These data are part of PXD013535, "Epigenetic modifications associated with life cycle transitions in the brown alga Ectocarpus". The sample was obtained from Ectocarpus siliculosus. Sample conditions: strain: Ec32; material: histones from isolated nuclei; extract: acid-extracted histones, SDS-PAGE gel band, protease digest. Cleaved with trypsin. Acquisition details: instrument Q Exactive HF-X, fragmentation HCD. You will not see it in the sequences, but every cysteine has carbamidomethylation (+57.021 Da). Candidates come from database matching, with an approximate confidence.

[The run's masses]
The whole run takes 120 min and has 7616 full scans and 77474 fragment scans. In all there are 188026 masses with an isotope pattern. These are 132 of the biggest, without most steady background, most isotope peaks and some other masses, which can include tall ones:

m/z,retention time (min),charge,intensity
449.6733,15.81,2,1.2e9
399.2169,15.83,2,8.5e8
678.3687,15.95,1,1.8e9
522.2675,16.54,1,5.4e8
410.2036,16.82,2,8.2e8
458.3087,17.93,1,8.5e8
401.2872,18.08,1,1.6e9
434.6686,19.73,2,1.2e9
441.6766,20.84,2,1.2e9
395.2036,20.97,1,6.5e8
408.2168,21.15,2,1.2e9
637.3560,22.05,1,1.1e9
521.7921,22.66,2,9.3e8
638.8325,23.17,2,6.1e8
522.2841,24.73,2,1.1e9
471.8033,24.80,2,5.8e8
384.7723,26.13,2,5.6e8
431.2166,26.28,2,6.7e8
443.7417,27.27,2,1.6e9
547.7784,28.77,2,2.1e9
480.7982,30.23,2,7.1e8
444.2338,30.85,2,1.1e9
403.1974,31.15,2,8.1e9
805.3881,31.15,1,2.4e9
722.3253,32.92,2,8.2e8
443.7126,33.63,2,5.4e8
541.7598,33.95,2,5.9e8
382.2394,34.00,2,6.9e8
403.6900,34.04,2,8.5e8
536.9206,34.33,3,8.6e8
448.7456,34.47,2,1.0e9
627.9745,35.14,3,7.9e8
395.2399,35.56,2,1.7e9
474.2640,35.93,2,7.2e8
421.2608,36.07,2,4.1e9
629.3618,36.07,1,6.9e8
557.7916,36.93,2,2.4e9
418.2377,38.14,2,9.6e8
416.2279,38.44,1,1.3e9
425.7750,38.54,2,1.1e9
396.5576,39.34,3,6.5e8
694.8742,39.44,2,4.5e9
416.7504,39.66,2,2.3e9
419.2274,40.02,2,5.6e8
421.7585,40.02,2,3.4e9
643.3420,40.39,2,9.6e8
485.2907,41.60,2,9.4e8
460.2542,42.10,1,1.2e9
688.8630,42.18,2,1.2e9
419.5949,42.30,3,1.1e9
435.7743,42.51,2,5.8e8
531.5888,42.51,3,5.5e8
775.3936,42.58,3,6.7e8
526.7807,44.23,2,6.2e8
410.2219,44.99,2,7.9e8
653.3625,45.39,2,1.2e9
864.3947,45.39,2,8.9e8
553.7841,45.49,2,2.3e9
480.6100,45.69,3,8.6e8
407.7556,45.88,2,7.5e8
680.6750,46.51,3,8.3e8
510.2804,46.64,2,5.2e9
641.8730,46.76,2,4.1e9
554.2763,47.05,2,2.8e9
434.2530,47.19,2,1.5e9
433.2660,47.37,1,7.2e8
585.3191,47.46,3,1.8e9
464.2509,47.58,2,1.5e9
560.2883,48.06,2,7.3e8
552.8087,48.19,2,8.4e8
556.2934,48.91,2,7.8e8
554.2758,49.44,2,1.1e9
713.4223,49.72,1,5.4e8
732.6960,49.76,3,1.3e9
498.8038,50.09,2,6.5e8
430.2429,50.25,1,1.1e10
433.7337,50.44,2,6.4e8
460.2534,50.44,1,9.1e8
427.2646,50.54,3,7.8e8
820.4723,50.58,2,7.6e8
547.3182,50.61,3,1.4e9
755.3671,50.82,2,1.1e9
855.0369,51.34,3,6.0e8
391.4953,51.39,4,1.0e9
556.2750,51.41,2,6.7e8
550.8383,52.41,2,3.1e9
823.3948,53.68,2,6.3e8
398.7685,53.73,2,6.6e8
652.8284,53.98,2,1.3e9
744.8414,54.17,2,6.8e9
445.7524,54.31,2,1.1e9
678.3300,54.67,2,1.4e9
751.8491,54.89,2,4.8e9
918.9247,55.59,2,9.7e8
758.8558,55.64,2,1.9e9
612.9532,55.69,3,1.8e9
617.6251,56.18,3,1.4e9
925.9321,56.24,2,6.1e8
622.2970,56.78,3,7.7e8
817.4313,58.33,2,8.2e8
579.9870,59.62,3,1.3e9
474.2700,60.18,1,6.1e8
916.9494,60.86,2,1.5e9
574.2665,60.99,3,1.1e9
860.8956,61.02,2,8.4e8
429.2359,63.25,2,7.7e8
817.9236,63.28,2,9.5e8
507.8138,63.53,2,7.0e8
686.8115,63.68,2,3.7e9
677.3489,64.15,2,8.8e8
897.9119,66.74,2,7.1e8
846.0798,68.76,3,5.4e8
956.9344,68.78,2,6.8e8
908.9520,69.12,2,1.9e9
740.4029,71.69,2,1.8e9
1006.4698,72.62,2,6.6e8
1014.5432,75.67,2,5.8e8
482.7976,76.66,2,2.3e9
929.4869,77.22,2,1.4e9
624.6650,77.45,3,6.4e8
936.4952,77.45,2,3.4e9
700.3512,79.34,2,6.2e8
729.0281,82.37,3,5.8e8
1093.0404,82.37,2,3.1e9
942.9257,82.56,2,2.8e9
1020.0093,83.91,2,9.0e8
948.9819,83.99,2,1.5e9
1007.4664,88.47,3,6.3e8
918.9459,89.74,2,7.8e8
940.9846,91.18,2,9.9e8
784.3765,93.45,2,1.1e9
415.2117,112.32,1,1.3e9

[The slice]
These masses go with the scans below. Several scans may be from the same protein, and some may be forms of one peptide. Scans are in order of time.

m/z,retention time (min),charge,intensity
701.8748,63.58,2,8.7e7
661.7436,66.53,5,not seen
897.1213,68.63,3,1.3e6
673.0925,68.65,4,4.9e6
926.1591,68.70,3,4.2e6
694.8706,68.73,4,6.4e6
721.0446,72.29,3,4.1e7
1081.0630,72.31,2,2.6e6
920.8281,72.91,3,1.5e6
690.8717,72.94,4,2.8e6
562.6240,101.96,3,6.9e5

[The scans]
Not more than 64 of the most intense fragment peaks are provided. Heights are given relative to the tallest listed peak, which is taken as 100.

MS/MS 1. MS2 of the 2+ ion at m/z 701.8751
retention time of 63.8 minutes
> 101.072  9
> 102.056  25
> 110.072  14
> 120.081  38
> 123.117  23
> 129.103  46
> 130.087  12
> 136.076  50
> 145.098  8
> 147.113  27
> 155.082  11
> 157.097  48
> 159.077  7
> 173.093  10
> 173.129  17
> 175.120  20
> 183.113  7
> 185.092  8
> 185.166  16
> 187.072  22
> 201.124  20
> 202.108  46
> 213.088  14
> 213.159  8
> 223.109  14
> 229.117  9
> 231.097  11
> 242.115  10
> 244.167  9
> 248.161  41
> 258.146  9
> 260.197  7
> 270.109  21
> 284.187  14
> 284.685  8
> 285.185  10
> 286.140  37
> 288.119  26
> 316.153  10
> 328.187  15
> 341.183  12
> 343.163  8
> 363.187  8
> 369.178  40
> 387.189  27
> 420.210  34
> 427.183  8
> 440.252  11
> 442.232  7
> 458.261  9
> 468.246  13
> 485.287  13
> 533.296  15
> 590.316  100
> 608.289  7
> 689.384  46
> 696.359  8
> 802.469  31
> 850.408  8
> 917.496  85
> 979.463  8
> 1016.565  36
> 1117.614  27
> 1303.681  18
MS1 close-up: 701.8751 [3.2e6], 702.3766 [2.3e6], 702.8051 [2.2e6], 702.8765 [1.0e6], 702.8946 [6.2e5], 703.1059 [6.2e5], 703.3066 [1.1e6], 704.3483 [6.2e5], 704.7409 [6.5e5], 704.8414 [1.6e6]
Proposed sequence: VGETVDLVGLGDTK, 0.99
Peaks accounted for:
147.113: y1
248.161: y2
363.187: y3
420.210: y4
533.296: y5
590.316: y6
689.384: y7
802.469: y8
917.496: y9
1016.565: y10
1117.614: y11
1303.681: y13
157.097: b2
286.140: b3
387.189: b4
130.087: y1-NH3
369.178: b4-H2O
468.246: b5-H2O
696.359: b7-H2O
129.103: a2
258.146: a3
159.077: int GE-CO
173.129: int TV-CO
183.113: int TV-H2O
185.166: int LV-CO
187.072: int GE
201.124: int TV
213.088: int ET-H2O
213.159: int LV
229.117: int DL
231.097: int ET
270.109: int GET-H2O
288.119: int GET
316.153: int TVD
328.187: int VDL
343.163: int GLGD
102.056: immonium E

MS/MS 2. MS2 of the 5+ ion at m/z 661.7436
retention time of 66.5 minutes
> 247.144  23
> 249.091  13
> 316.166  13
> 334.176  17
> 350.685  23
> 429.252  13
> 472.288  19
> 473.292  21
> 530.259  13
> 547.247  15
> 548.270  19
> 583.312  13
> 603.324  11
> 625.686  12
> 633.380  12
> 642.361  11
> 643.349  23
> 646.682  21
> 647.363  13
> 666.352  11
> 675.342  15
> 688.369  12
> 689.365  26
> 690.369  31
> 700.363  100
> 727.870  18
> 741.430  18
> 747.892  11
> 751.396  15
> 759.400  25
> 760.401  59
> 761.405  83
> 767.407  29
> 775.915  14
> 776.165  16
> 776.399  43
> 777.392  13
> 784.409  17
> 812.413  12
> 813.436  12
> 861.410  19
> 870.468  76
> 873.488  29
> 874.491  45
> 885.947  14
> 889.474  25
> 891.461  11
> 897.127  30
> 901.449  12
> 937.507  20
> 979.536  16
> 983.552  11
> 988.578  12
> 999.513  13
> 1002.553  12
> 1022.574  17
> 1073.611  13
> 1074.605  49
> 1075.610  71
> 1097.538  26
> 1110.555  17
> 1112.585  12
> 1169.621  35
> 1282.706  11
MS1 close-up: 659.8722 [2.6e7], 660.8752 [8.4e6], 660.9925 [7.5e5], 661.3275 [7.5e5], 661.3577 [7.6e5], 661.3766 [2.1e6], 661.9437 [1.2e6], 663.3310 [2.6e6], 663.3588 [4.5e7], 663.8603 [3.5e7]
Proposed sequence: GM[Oxidation]VLAKPGTITPHNTFESELYILTKEEGGR, 0.90
Peaks accounted for:
547.247: y5
675.342: y6
776.399: y7
889.474: y8
1002.553: y9
583.312: y10++
747.892: y13++
812.413: y14++
885.947: y15++
1110.555: y19++
897.127: y24+++
759.400: b15-NH3++

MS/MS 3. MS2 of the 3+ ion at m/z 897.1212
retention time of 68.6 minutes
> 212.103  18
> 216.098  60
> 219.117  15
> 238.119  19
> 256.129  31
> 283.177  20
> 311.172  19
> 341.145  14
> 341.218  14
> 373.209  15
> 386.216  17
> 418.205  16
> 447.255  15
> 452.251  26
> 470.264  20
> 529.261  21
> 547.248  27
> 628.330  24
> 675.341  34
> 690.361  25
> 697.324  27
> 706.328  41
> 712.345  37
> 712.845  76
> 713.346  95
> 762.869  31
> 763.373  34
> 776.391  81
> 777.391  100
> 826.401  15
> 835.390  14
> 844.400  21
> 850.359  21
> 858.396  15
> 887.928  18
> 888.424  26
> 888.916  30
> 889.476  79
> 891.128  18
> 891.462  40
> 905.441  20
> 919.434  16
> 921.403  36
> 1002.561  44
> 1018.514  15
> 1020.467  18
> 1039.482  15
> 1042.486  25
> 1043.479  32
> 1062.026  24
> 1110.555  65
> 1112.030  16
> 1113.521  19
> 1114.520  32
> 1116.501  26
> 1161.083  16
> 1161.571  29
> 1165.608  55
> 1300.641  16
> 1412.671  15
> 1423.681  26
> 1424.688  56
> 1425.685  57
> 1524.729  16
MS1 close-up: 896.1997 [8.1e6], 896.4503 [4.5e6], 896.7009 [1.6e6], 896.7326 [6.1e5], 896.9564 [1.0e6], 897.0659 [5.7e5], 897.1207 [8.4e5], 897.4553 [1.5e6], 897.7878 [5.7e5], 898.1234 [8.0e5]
Relative to scan 2, the neutral mass is about 615.34 Da lighter. Shared peaks include scan 2's y5, y6, y7, y8, y9 and y19++.
Proposed sequence: PGTITPHNTFESELYILTKEEGGR, 0.99
Peaks accounted for:
418.205: y4
547.248: y5
675.341: y6
776.391: y7
889.476: y8
1002.561: y9
1165.608: y10
1062.026: y18++
1110.555: y19++
1161.083: y20++
256.129: b3
470.264: b5
706.328: b13++
1524.729: b14
762.869: b14++
844.400: b15++
238.119: b3-H2O
452.251: b5-H2O
697.324: b13-H2O++
835.390: b15-H2O++
891.128: p-H2O+++
373.209: int GTIT
763.373: b14++ 13C
891.462: p-H2O+++ 13C

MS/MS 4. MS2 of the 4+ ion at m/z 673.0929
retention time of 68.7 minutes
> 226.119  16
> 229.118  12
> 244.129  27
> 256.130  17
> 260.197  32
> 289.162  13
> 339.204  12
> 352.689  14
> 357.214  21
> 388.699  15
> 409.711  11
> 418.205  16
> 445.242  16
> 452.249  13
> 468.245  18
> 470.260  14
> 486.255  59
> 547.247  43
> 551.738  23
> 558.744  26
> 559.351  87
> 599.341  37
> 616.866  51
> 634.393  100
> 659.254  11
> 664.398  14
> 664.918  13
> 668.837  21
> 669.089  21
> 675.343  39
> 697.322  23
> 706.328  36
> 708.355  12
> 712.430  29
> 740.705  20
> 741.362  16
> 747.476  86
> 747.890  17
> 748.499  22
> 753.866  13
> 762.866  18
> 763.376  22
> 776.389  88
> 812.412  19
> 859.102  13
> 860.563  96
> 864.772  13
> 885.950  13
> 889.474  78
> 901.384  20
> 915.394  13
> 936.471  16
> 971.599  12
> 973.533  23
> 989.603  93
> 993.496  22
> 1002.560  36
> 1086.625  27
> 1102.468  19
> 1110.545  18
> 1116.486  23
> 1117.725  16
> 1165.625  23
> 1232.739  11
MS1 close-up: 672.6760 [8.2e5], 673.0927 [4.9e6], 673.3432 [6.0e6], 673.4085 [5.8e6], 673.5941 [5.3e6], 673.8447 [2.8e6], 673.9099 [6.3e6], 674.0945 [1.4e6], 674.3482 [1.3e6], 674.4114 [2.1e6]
Same neutral mass as scan 3, in a different charge state and at about the same time. The peaks in common include scan 3's y4, y5, y6, y7, y8, y9, y10 and y19++.
Proposed sequence: PGTITPHNTFESELYILTKEEGGR, 0.99
Peaks accounted for:
289.162: y3
418.205: y4
547.247: y5
675.343: y6
776.389: y7
388.699: y7++
889.474: y8
445.242: y8++
1002.560: y9
1165.625: y10
747.890: y13++
812.412: y14++
885.950: y15++
936.471: y16++
993.496: y17++
708.355: y18+++
1110.545: y19++
740.705: y19+++
864.772: y23+++
256.130: b3
470.260: b5
352.689: b7++
409.711: b8++
706.328: b13++
762.866: b14++
452.249: b5-H2O
697.322: b13-H2O++
753.866: b14-H2O++
668.837: p-NH3++++
669.089: p-NH3++++ 13C

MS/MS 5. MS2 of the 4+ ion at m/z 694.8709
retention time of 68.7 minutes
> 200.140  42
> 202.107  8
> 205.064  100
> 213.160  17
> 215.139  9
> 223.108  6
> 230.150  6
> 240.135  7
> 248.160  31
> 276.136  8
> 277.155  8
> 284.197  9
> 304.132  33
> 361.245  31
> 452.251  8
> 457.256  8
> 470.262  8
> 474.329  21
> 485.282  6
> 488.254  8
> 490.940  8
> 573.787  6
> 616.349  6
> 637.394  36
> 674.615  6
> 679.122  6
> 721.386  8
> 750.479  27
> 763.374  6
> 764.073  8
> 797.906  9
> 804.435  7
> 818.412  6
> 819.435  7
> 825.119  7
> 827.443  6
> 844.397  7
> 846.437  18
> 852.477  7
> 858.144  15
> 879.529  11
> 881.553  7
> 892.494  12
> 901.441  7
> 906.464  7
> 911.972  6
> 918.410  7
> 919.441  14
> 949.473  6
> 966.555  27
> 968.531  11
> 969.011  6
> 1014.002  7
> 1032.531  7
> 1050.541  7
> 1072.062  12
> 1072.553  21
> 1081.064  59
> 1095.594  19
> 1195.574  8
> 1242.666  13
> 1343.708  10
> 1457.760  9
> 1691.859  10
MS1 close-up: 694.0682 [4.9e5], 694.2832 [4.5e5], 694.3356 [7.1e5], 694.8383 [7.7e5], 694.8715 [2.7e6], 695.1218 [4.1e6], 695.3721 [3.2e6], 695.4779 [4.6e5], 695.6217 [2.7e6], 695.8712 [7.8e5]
Against scan 2, this peptide measures about 528.23 Da lighter. Moved by the same mass, divided by the ion's charge: that scan's y8 to 361.245 (y3 here), y9 to 474.329 (y4 here), y19++ to 846.437 (y14++ here).
Proposed sequence: GM[Oxidation]VLAKPGTITPHNTFESELYILTK, 0.99
Peaks accounted for:
248.160: y2
361.245: y3
474.329: y4
637.394: y5
750.479: y6
879.529: y7
966.555: y8
1095.594: y9
1242.666: y10
1343.708: y11
1457.760: y12
797.906: y13++
1691.859: y14
846.437: y14++
1032.531: y18++
1081.064: y19++
825.119: y22+++
858.144: y23+++
205.064: b2
304.132: b3
488.254: b5
616.349: b6
949.473: b18++
1014.002: b19++
230.150: y2-H2O
1072.062: y19-H2O++
1072.553: y19-NH3++
240.135: b3-CH4SO
276.136: a3
200.140: int AK
213.160: int VL
215.139: int TI
277.155: int LY
284.197: int VLA
470.262: int PGTIT

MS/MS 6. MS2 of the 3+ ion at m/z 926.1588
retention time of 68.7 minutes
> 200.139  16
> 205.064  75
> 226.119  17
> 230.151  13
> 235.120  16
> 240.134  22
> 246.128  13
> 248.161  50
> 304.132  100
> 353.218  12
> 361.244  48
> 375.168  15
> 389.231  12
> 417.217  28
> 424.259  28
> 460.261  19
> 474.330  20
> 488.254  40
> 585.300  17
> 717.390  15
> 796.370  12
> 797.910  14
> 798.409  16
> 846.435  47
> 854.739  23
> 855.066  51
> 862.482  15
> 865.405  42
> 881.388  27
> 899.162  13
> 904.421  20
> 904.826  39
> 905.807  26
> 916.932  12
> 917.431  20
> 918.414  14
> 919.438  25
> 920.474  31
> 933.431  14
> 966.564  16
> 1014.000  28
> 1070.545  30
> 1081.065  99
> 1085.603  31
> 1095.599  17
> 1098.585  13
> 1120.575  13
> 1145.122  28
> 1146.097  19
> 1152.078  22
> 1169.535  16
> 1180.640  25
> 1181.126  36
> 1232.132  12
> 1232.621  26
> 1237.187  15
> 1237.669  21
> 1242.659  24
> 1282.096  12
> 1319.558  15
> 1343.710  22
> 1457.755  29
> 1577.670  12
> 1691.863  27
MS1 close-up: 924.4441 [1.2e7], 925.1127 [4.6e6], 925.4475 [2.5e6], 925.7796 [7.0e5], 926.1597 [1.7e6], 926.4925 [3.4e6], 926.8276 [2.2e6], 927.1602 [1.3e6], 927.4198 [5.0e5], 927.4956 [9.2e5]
Same neutral mass as scan 5, in a different charge state and at about the same time. Shared peaks include scan 5's y9, y10, y11, y12, y13++, y14, y14++ and y19++.
Proposed sequence: GM[Oxidation]VLAKPGTITPHNTFESELYILTK, 0.99
Peaks accounted for:
248.161: y2
361.244: y3
474.330: y4
1095.599: y9
1242.659: y10
1343.710: y11
1457.755: y12
797.910: y13++
1691.863: y14
846.435: y14++
1081.065: y19++
1180.640: y21++
205.064: b2
304.132: b3
417.217: b4
488.254: b5
1085.603: b11
1014.000: b19++
1070.545: b20++
1152.078: b21++
230.151: y2-H2O
240.134: b3-CH4SO
353.218: b4-CH4SO
424.259: b5-CH4SO
460.261: a5
904.826: p-CH4SO+++
200.139: int AK
235.120: int PH
798.409: y13++ 13C

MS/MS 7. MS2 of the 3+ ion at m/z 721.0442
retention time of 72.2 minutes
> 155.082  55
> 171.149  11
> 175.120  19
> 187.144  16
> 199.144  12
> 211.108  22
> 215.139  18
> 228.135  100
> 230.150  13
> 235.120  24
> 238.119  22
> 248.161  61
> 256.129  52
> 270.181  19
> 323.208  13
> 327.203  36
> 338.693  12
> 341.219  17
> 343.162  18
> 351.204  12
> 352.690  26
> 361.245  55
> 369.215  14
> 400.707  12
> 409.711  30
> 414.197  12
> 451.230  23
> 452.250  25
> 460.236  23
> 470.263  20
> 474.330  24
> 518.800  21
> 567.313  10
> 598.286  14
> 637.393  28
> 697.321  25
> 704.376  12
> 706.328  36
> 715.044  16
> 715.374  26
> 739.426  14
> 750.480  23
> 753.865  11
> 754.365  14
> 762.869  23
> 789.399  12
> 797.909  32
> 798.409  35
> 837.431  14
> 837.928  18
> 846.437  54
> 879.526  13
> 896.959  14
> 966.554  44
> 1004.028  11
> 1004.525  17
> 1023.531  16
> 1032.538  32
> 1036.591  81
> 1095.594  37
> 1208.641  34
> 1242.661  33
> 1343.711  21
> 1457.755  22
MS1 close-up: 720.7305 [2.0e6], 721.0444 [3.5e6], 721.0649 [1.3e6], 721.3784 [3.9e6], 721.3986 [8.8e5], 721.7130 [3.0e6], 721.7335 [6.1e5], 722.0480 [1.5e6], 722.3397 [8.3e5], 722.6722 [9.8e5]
Compared with scan 3, the neutral mass is about 528.23 Da lighter. Recurring here: scan 3's b3, b5, b13++ and b14++. Moved by the same mass, divided by the ion's charge: that scan's y7 to 248.161 (y2 here), y8 to 361.245 (y3 here), y9 to 474.330 (y4 here), y18++ to 797.909 (y13++ here), y19++ to 846.437 (y14++ here).
Proposed sequence: PGTITPHNTFESELYILTK, 0.99
Peaks accounted for:
248.161: y2
361.245: y3
474.330: y4
637.393: y5
750.480: y6
879.526: y7
966.554: y8
1095.594: y9
1242.661: y10
1343.711: y11
1457.755: y12
797.909: y13++
846.437: y14++
896.959: y15++
1004.028: y17++
1032.538: y18++
155.082: b2
256.129: b3
369.215: b4
470.263: b5
567.313: b6
704.376: b7
352.690: b7++
409.711: b8++
460.236: b9++
598.286: b11++
706.328: b13++
762.869: b14++
230.150: y2-H2O
789.399: y13-NH3++
837.431: y14-H2O++
837.928: y14-NH3++
1023.531: y18-H2O++
238.119: b3-H2O
351.204: b4-H2O
452.250: b5-H2O
400.707: b8-H2O++
451.230: b9-H2O++
697.321: b13-H2O++
753.865: b14-H2O++
228.135: a3
341.219: a4
715.044: p-H2O+++
715.374: p-NH3+++
187.144: int TI-CO
215.139: int TI
235.120: int PH
754.365: b14-H2O++ 13C
798.409: y13++ 13C
1004.525: y17++ 13C

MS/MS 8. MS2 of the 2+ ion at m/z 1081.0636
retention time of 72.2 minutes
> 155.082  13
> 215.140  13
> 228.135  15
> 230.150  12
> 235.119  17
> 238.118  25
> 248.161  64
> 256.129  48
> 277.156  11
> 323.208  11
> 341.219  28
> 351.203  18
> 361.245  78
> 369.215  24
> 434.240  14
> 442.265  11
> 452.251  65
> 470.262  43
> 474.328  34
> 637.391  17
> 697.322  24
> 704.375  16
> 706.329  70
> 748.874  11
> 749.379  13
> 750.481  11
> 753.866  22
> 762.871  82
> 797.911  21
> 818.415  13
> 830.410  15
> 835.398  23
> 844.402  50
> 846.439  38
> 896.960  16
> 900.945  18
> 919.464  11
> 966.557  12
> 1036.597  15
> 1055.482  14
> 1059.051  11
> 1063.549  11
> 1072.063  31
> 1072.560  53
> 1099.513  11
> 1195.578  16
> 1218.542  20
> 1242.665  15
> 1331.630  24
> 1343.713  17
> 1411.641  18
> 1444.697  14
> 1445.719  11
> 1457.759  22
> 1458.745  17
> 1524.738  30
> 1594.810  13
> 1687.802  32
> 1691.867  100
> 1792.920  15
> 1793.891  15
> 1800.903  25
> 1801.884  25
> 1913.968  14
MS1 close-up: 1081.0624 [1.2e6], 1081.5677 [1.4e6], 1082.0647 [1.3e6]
The same neutral mass as scan 7, in a different charge state and at about the same time. Shared peaks include that scan's y6, y8, y10, y11, y12, y13++, y14++ and y15++.
Proposed sequence: PGTITPHNTFESELYILTK, 0.99
Peaks accounted for:
248.161: y2
361.245: y3
474.328: y4
637.391: y5
750.481: y6
966.557: y8
1242.665: y10
1343.713: y11
1457.759: y12
1594.810: y13
797.911: y13++
1691.867: y14
846.439: y14++
1792.920: y15
896.960: y15++
155.082: b2
256.129: b3
369.215: b4
470.262: b5
704.375: b7
818.415: b8
919.464: b9
1195.578: b11
1411.641: b13
706.329: b13++
1524.738: b14
762.871: b14++
1687.802: b15
844.402: b15++
900.945: b16++
1913.968: b17
230.150: y2-H2O
238.118: b3-H2O
351.203: b4-H2O
452.251: b5-H2O
697.322: b13-H2O++
753.866: b14-H2O++
835.398: b15-H2O++
228.135: a3
341.219: a4
442.265: a5
1072.063: p-H2O++
1072.560: p-NH3++
215.140: int TI
235.119: int PH
277.156: int LY

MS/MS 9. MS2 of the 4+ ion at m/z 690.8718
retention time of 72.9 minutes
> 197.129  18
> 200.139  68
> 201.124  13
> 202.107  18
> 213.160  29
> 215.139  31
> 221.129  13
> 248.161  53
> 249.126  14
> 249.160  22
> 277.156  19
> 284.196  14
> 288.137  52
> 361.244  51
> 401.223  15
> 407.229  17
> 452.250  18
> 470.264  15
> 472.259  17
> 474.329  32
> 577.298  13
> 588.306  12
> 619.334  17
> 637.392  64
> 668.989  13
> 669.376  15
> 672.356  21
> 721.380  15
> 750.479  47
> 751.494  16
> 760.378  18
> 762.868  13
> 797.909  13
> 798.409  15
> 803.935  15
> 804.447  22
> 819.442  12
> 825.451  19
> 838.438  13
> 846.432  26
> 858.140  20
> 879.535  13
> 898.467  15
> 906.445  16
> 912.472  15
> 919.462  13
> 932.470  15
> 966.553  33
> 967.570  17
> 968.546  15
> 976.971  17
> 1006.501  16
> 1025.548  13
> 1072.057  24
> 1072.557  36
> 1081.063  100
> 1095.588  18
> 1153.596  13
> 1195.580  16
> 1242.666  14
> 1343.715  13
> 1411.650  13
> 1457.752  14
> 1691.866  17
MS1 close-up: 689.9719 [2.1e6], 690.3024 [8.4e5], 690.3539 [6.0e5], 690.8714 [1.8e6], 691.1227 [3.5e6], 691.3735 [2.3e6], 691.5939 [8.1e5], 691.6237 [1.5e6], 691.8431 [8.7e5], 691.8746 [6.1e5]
Relative to scan 5, this peptide measures about 16.00 Da lighter. The peaks in common include that scan's y10, y11, y12, y13++, y14, y14++, y19++ and y23+++. Shifted by that mass: that scan's b3 to 288.137, b5 to 472.259.
Proposed sequence: GMVLAKPGTITPHNTFESELYILTK, 0.99
Peaks accounted for:
248.161: y2
361.244: y3
474.329: y4
637.392: y5
750.479: y6
966.553: y8
1095.588: y9
1242.666: y10
1343.715: y11
672.356: y11++
1457.752: y12
797.909: y13++
1691.866: y14
846.432: y14++
1081.063: y19++
858.140: y23+++
288.137: b3
401.223: b4
472.259: b5
838.438: b23+++
1072.057: y19-H2O++
1072.557: y19-NH3++
932.470: b18-H2O++
197.129: int TI-H2O
200.139: int AK
213.160: int VL
215.139: int TI
249.160: int LY-CO
277.156: int LY
284.196: int VLA
470.264: int PGTIT
798.409: y13++ 13C

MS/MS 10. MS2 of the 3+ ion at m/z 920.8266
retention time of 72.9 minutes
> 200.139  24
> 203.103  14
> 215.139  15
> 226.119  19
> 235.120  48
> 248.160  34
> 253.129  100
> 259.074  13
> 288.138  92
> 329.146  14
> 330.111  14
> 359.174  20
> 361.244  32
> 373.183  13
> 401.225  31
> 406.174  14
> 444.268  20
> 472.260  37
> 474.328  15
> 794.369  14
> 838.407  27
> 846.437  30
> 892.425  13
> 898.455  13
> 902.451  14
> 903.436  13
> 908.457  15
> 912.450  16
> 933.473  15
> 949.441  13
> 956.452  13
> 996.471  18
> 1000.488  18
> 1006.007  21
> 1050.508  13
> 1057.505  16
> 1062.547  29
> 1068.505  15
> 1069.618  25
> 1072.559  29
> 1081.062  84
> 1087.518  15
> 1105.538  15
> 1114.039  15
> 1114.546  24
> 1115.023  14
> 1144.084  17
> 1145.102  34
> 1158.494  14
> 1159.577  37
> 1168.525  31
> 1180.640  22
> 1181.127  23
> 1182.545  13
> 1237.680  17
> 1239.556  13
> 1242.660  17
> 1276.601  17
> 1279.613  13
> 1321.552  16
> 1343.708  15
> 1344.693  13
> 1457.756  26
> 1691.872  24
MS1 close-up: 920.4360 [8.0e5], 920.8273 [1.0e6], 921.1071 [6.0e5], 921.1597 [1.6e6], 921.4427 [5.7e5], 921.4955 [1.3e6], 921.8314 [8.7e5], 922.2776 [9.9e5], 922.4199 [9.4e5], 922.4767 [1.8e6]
The same neutral mass as scan 9, in a different charge state and at about the same time. The peaks in common include scan 9's y3, y4, y10, y11, y12, y14, y14++ and y19++.
Proposed sequence: GMVLAKPGTITPHNTFESELYILTK, 0.99
Peaks accounted for:
248.160: y2
361.244: y3
474.328: y4
1242.660: y10
1343.708: y11
1457.756: y12
1691.872: y14
846.437: y14++
1081.062: y19++
1145.102: y20++
1180.640: y21++
288.138: b3
401.225: b4
472.260: b5
1069.618: b11
1006.007: b19++
1062.547: b20++
1144.084: b21++
1072.559: y19-NH3++
444.268: a5
200.139: int AK
215.139: int TI
235.120: int PH

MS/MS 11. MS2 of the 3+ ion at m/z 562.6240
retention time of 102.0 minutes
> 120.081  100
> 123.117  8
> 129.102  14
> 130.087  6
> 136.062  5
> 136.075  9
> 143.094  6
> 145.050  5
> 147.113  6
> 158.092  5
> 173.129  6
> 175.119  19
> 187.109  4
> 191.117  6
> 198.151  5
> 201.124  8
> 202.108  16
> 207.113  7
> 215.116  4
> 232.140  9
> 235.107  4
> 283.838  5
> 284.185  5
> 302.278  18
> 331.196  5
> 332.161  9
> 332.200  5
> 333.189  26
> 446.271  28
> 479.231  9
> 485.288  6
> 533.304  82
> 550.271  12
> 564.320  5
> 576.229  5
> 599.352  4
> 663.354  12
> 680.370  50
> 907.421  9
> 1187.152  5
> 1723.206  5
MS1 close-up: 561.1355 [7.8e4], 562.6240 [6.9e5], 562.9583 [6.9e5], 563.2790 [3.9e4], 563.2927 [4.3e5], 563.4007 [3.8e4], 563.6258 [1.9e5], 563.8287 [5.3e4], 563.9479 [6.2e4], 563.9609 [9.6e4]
Proposed sequence: AFLM[Oxidation]AIEDVFSITGR, 0.99
Peaks accounted for:
175.119: y1
232.140: y2
333.189: y3
446.271: y4
533.304: y5
680.370: y6
332.200: b3
479.231: b4
550.271: b5
663.354: b6
907.421: b8
158.092: y1-NH3
215.116: y2-NH3
599.352: b6-CH4SO
191.117: a2
173.129: int SI-CO
201.124: int SI
207.113: int FS-CO
235.107: int FS
332.161: int LM[Oxidation]A
120.081: immonium F

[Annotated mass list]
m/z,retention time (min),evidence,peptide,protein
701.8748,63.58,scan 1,VGETVDLVGLGDTK,tufA
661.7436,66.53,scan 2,GM[Oxidation]VLAKPGTITPHNTFESELYILTKEEGGR,tufA
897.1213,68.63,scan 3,PGTITPHNTFESELYILTKEEGGR,tufA
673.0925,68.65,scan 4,PGTITPHNTFESELYILTKEEGGR,tufA
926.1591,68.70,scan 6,GM[Oxidation]VLAKPGTITPHNTFESELYILTK,tufA
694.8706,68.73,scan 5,GM[Oxidation]VLAKPGTITPHNTFESELYILTK,tufA
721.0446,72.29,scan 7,PGTITPHNTFESELYILTK,tufA
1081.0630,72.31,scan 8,PGTITPHNTFESELYILTK,tufA
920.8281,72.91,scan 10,GMVLAKPGTITPHNTFESELYILTK,tufA
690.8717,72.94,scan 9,GMVLAKPGTITPHNTFESELYILTK,tufA
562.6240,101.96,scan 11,AFLM[Oxidation]AIEDVFSITGR,tufA

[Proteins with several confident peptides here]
- Scans 1, 2, 3, 4, 5, 6, 7, 8, 9, 10 and 11: 6 peptides of Elongation factor Tu, chloroplastic (tufA, D1J725). These scans cover residues 220-234, 249-262 and 300-329 of its 409 residues.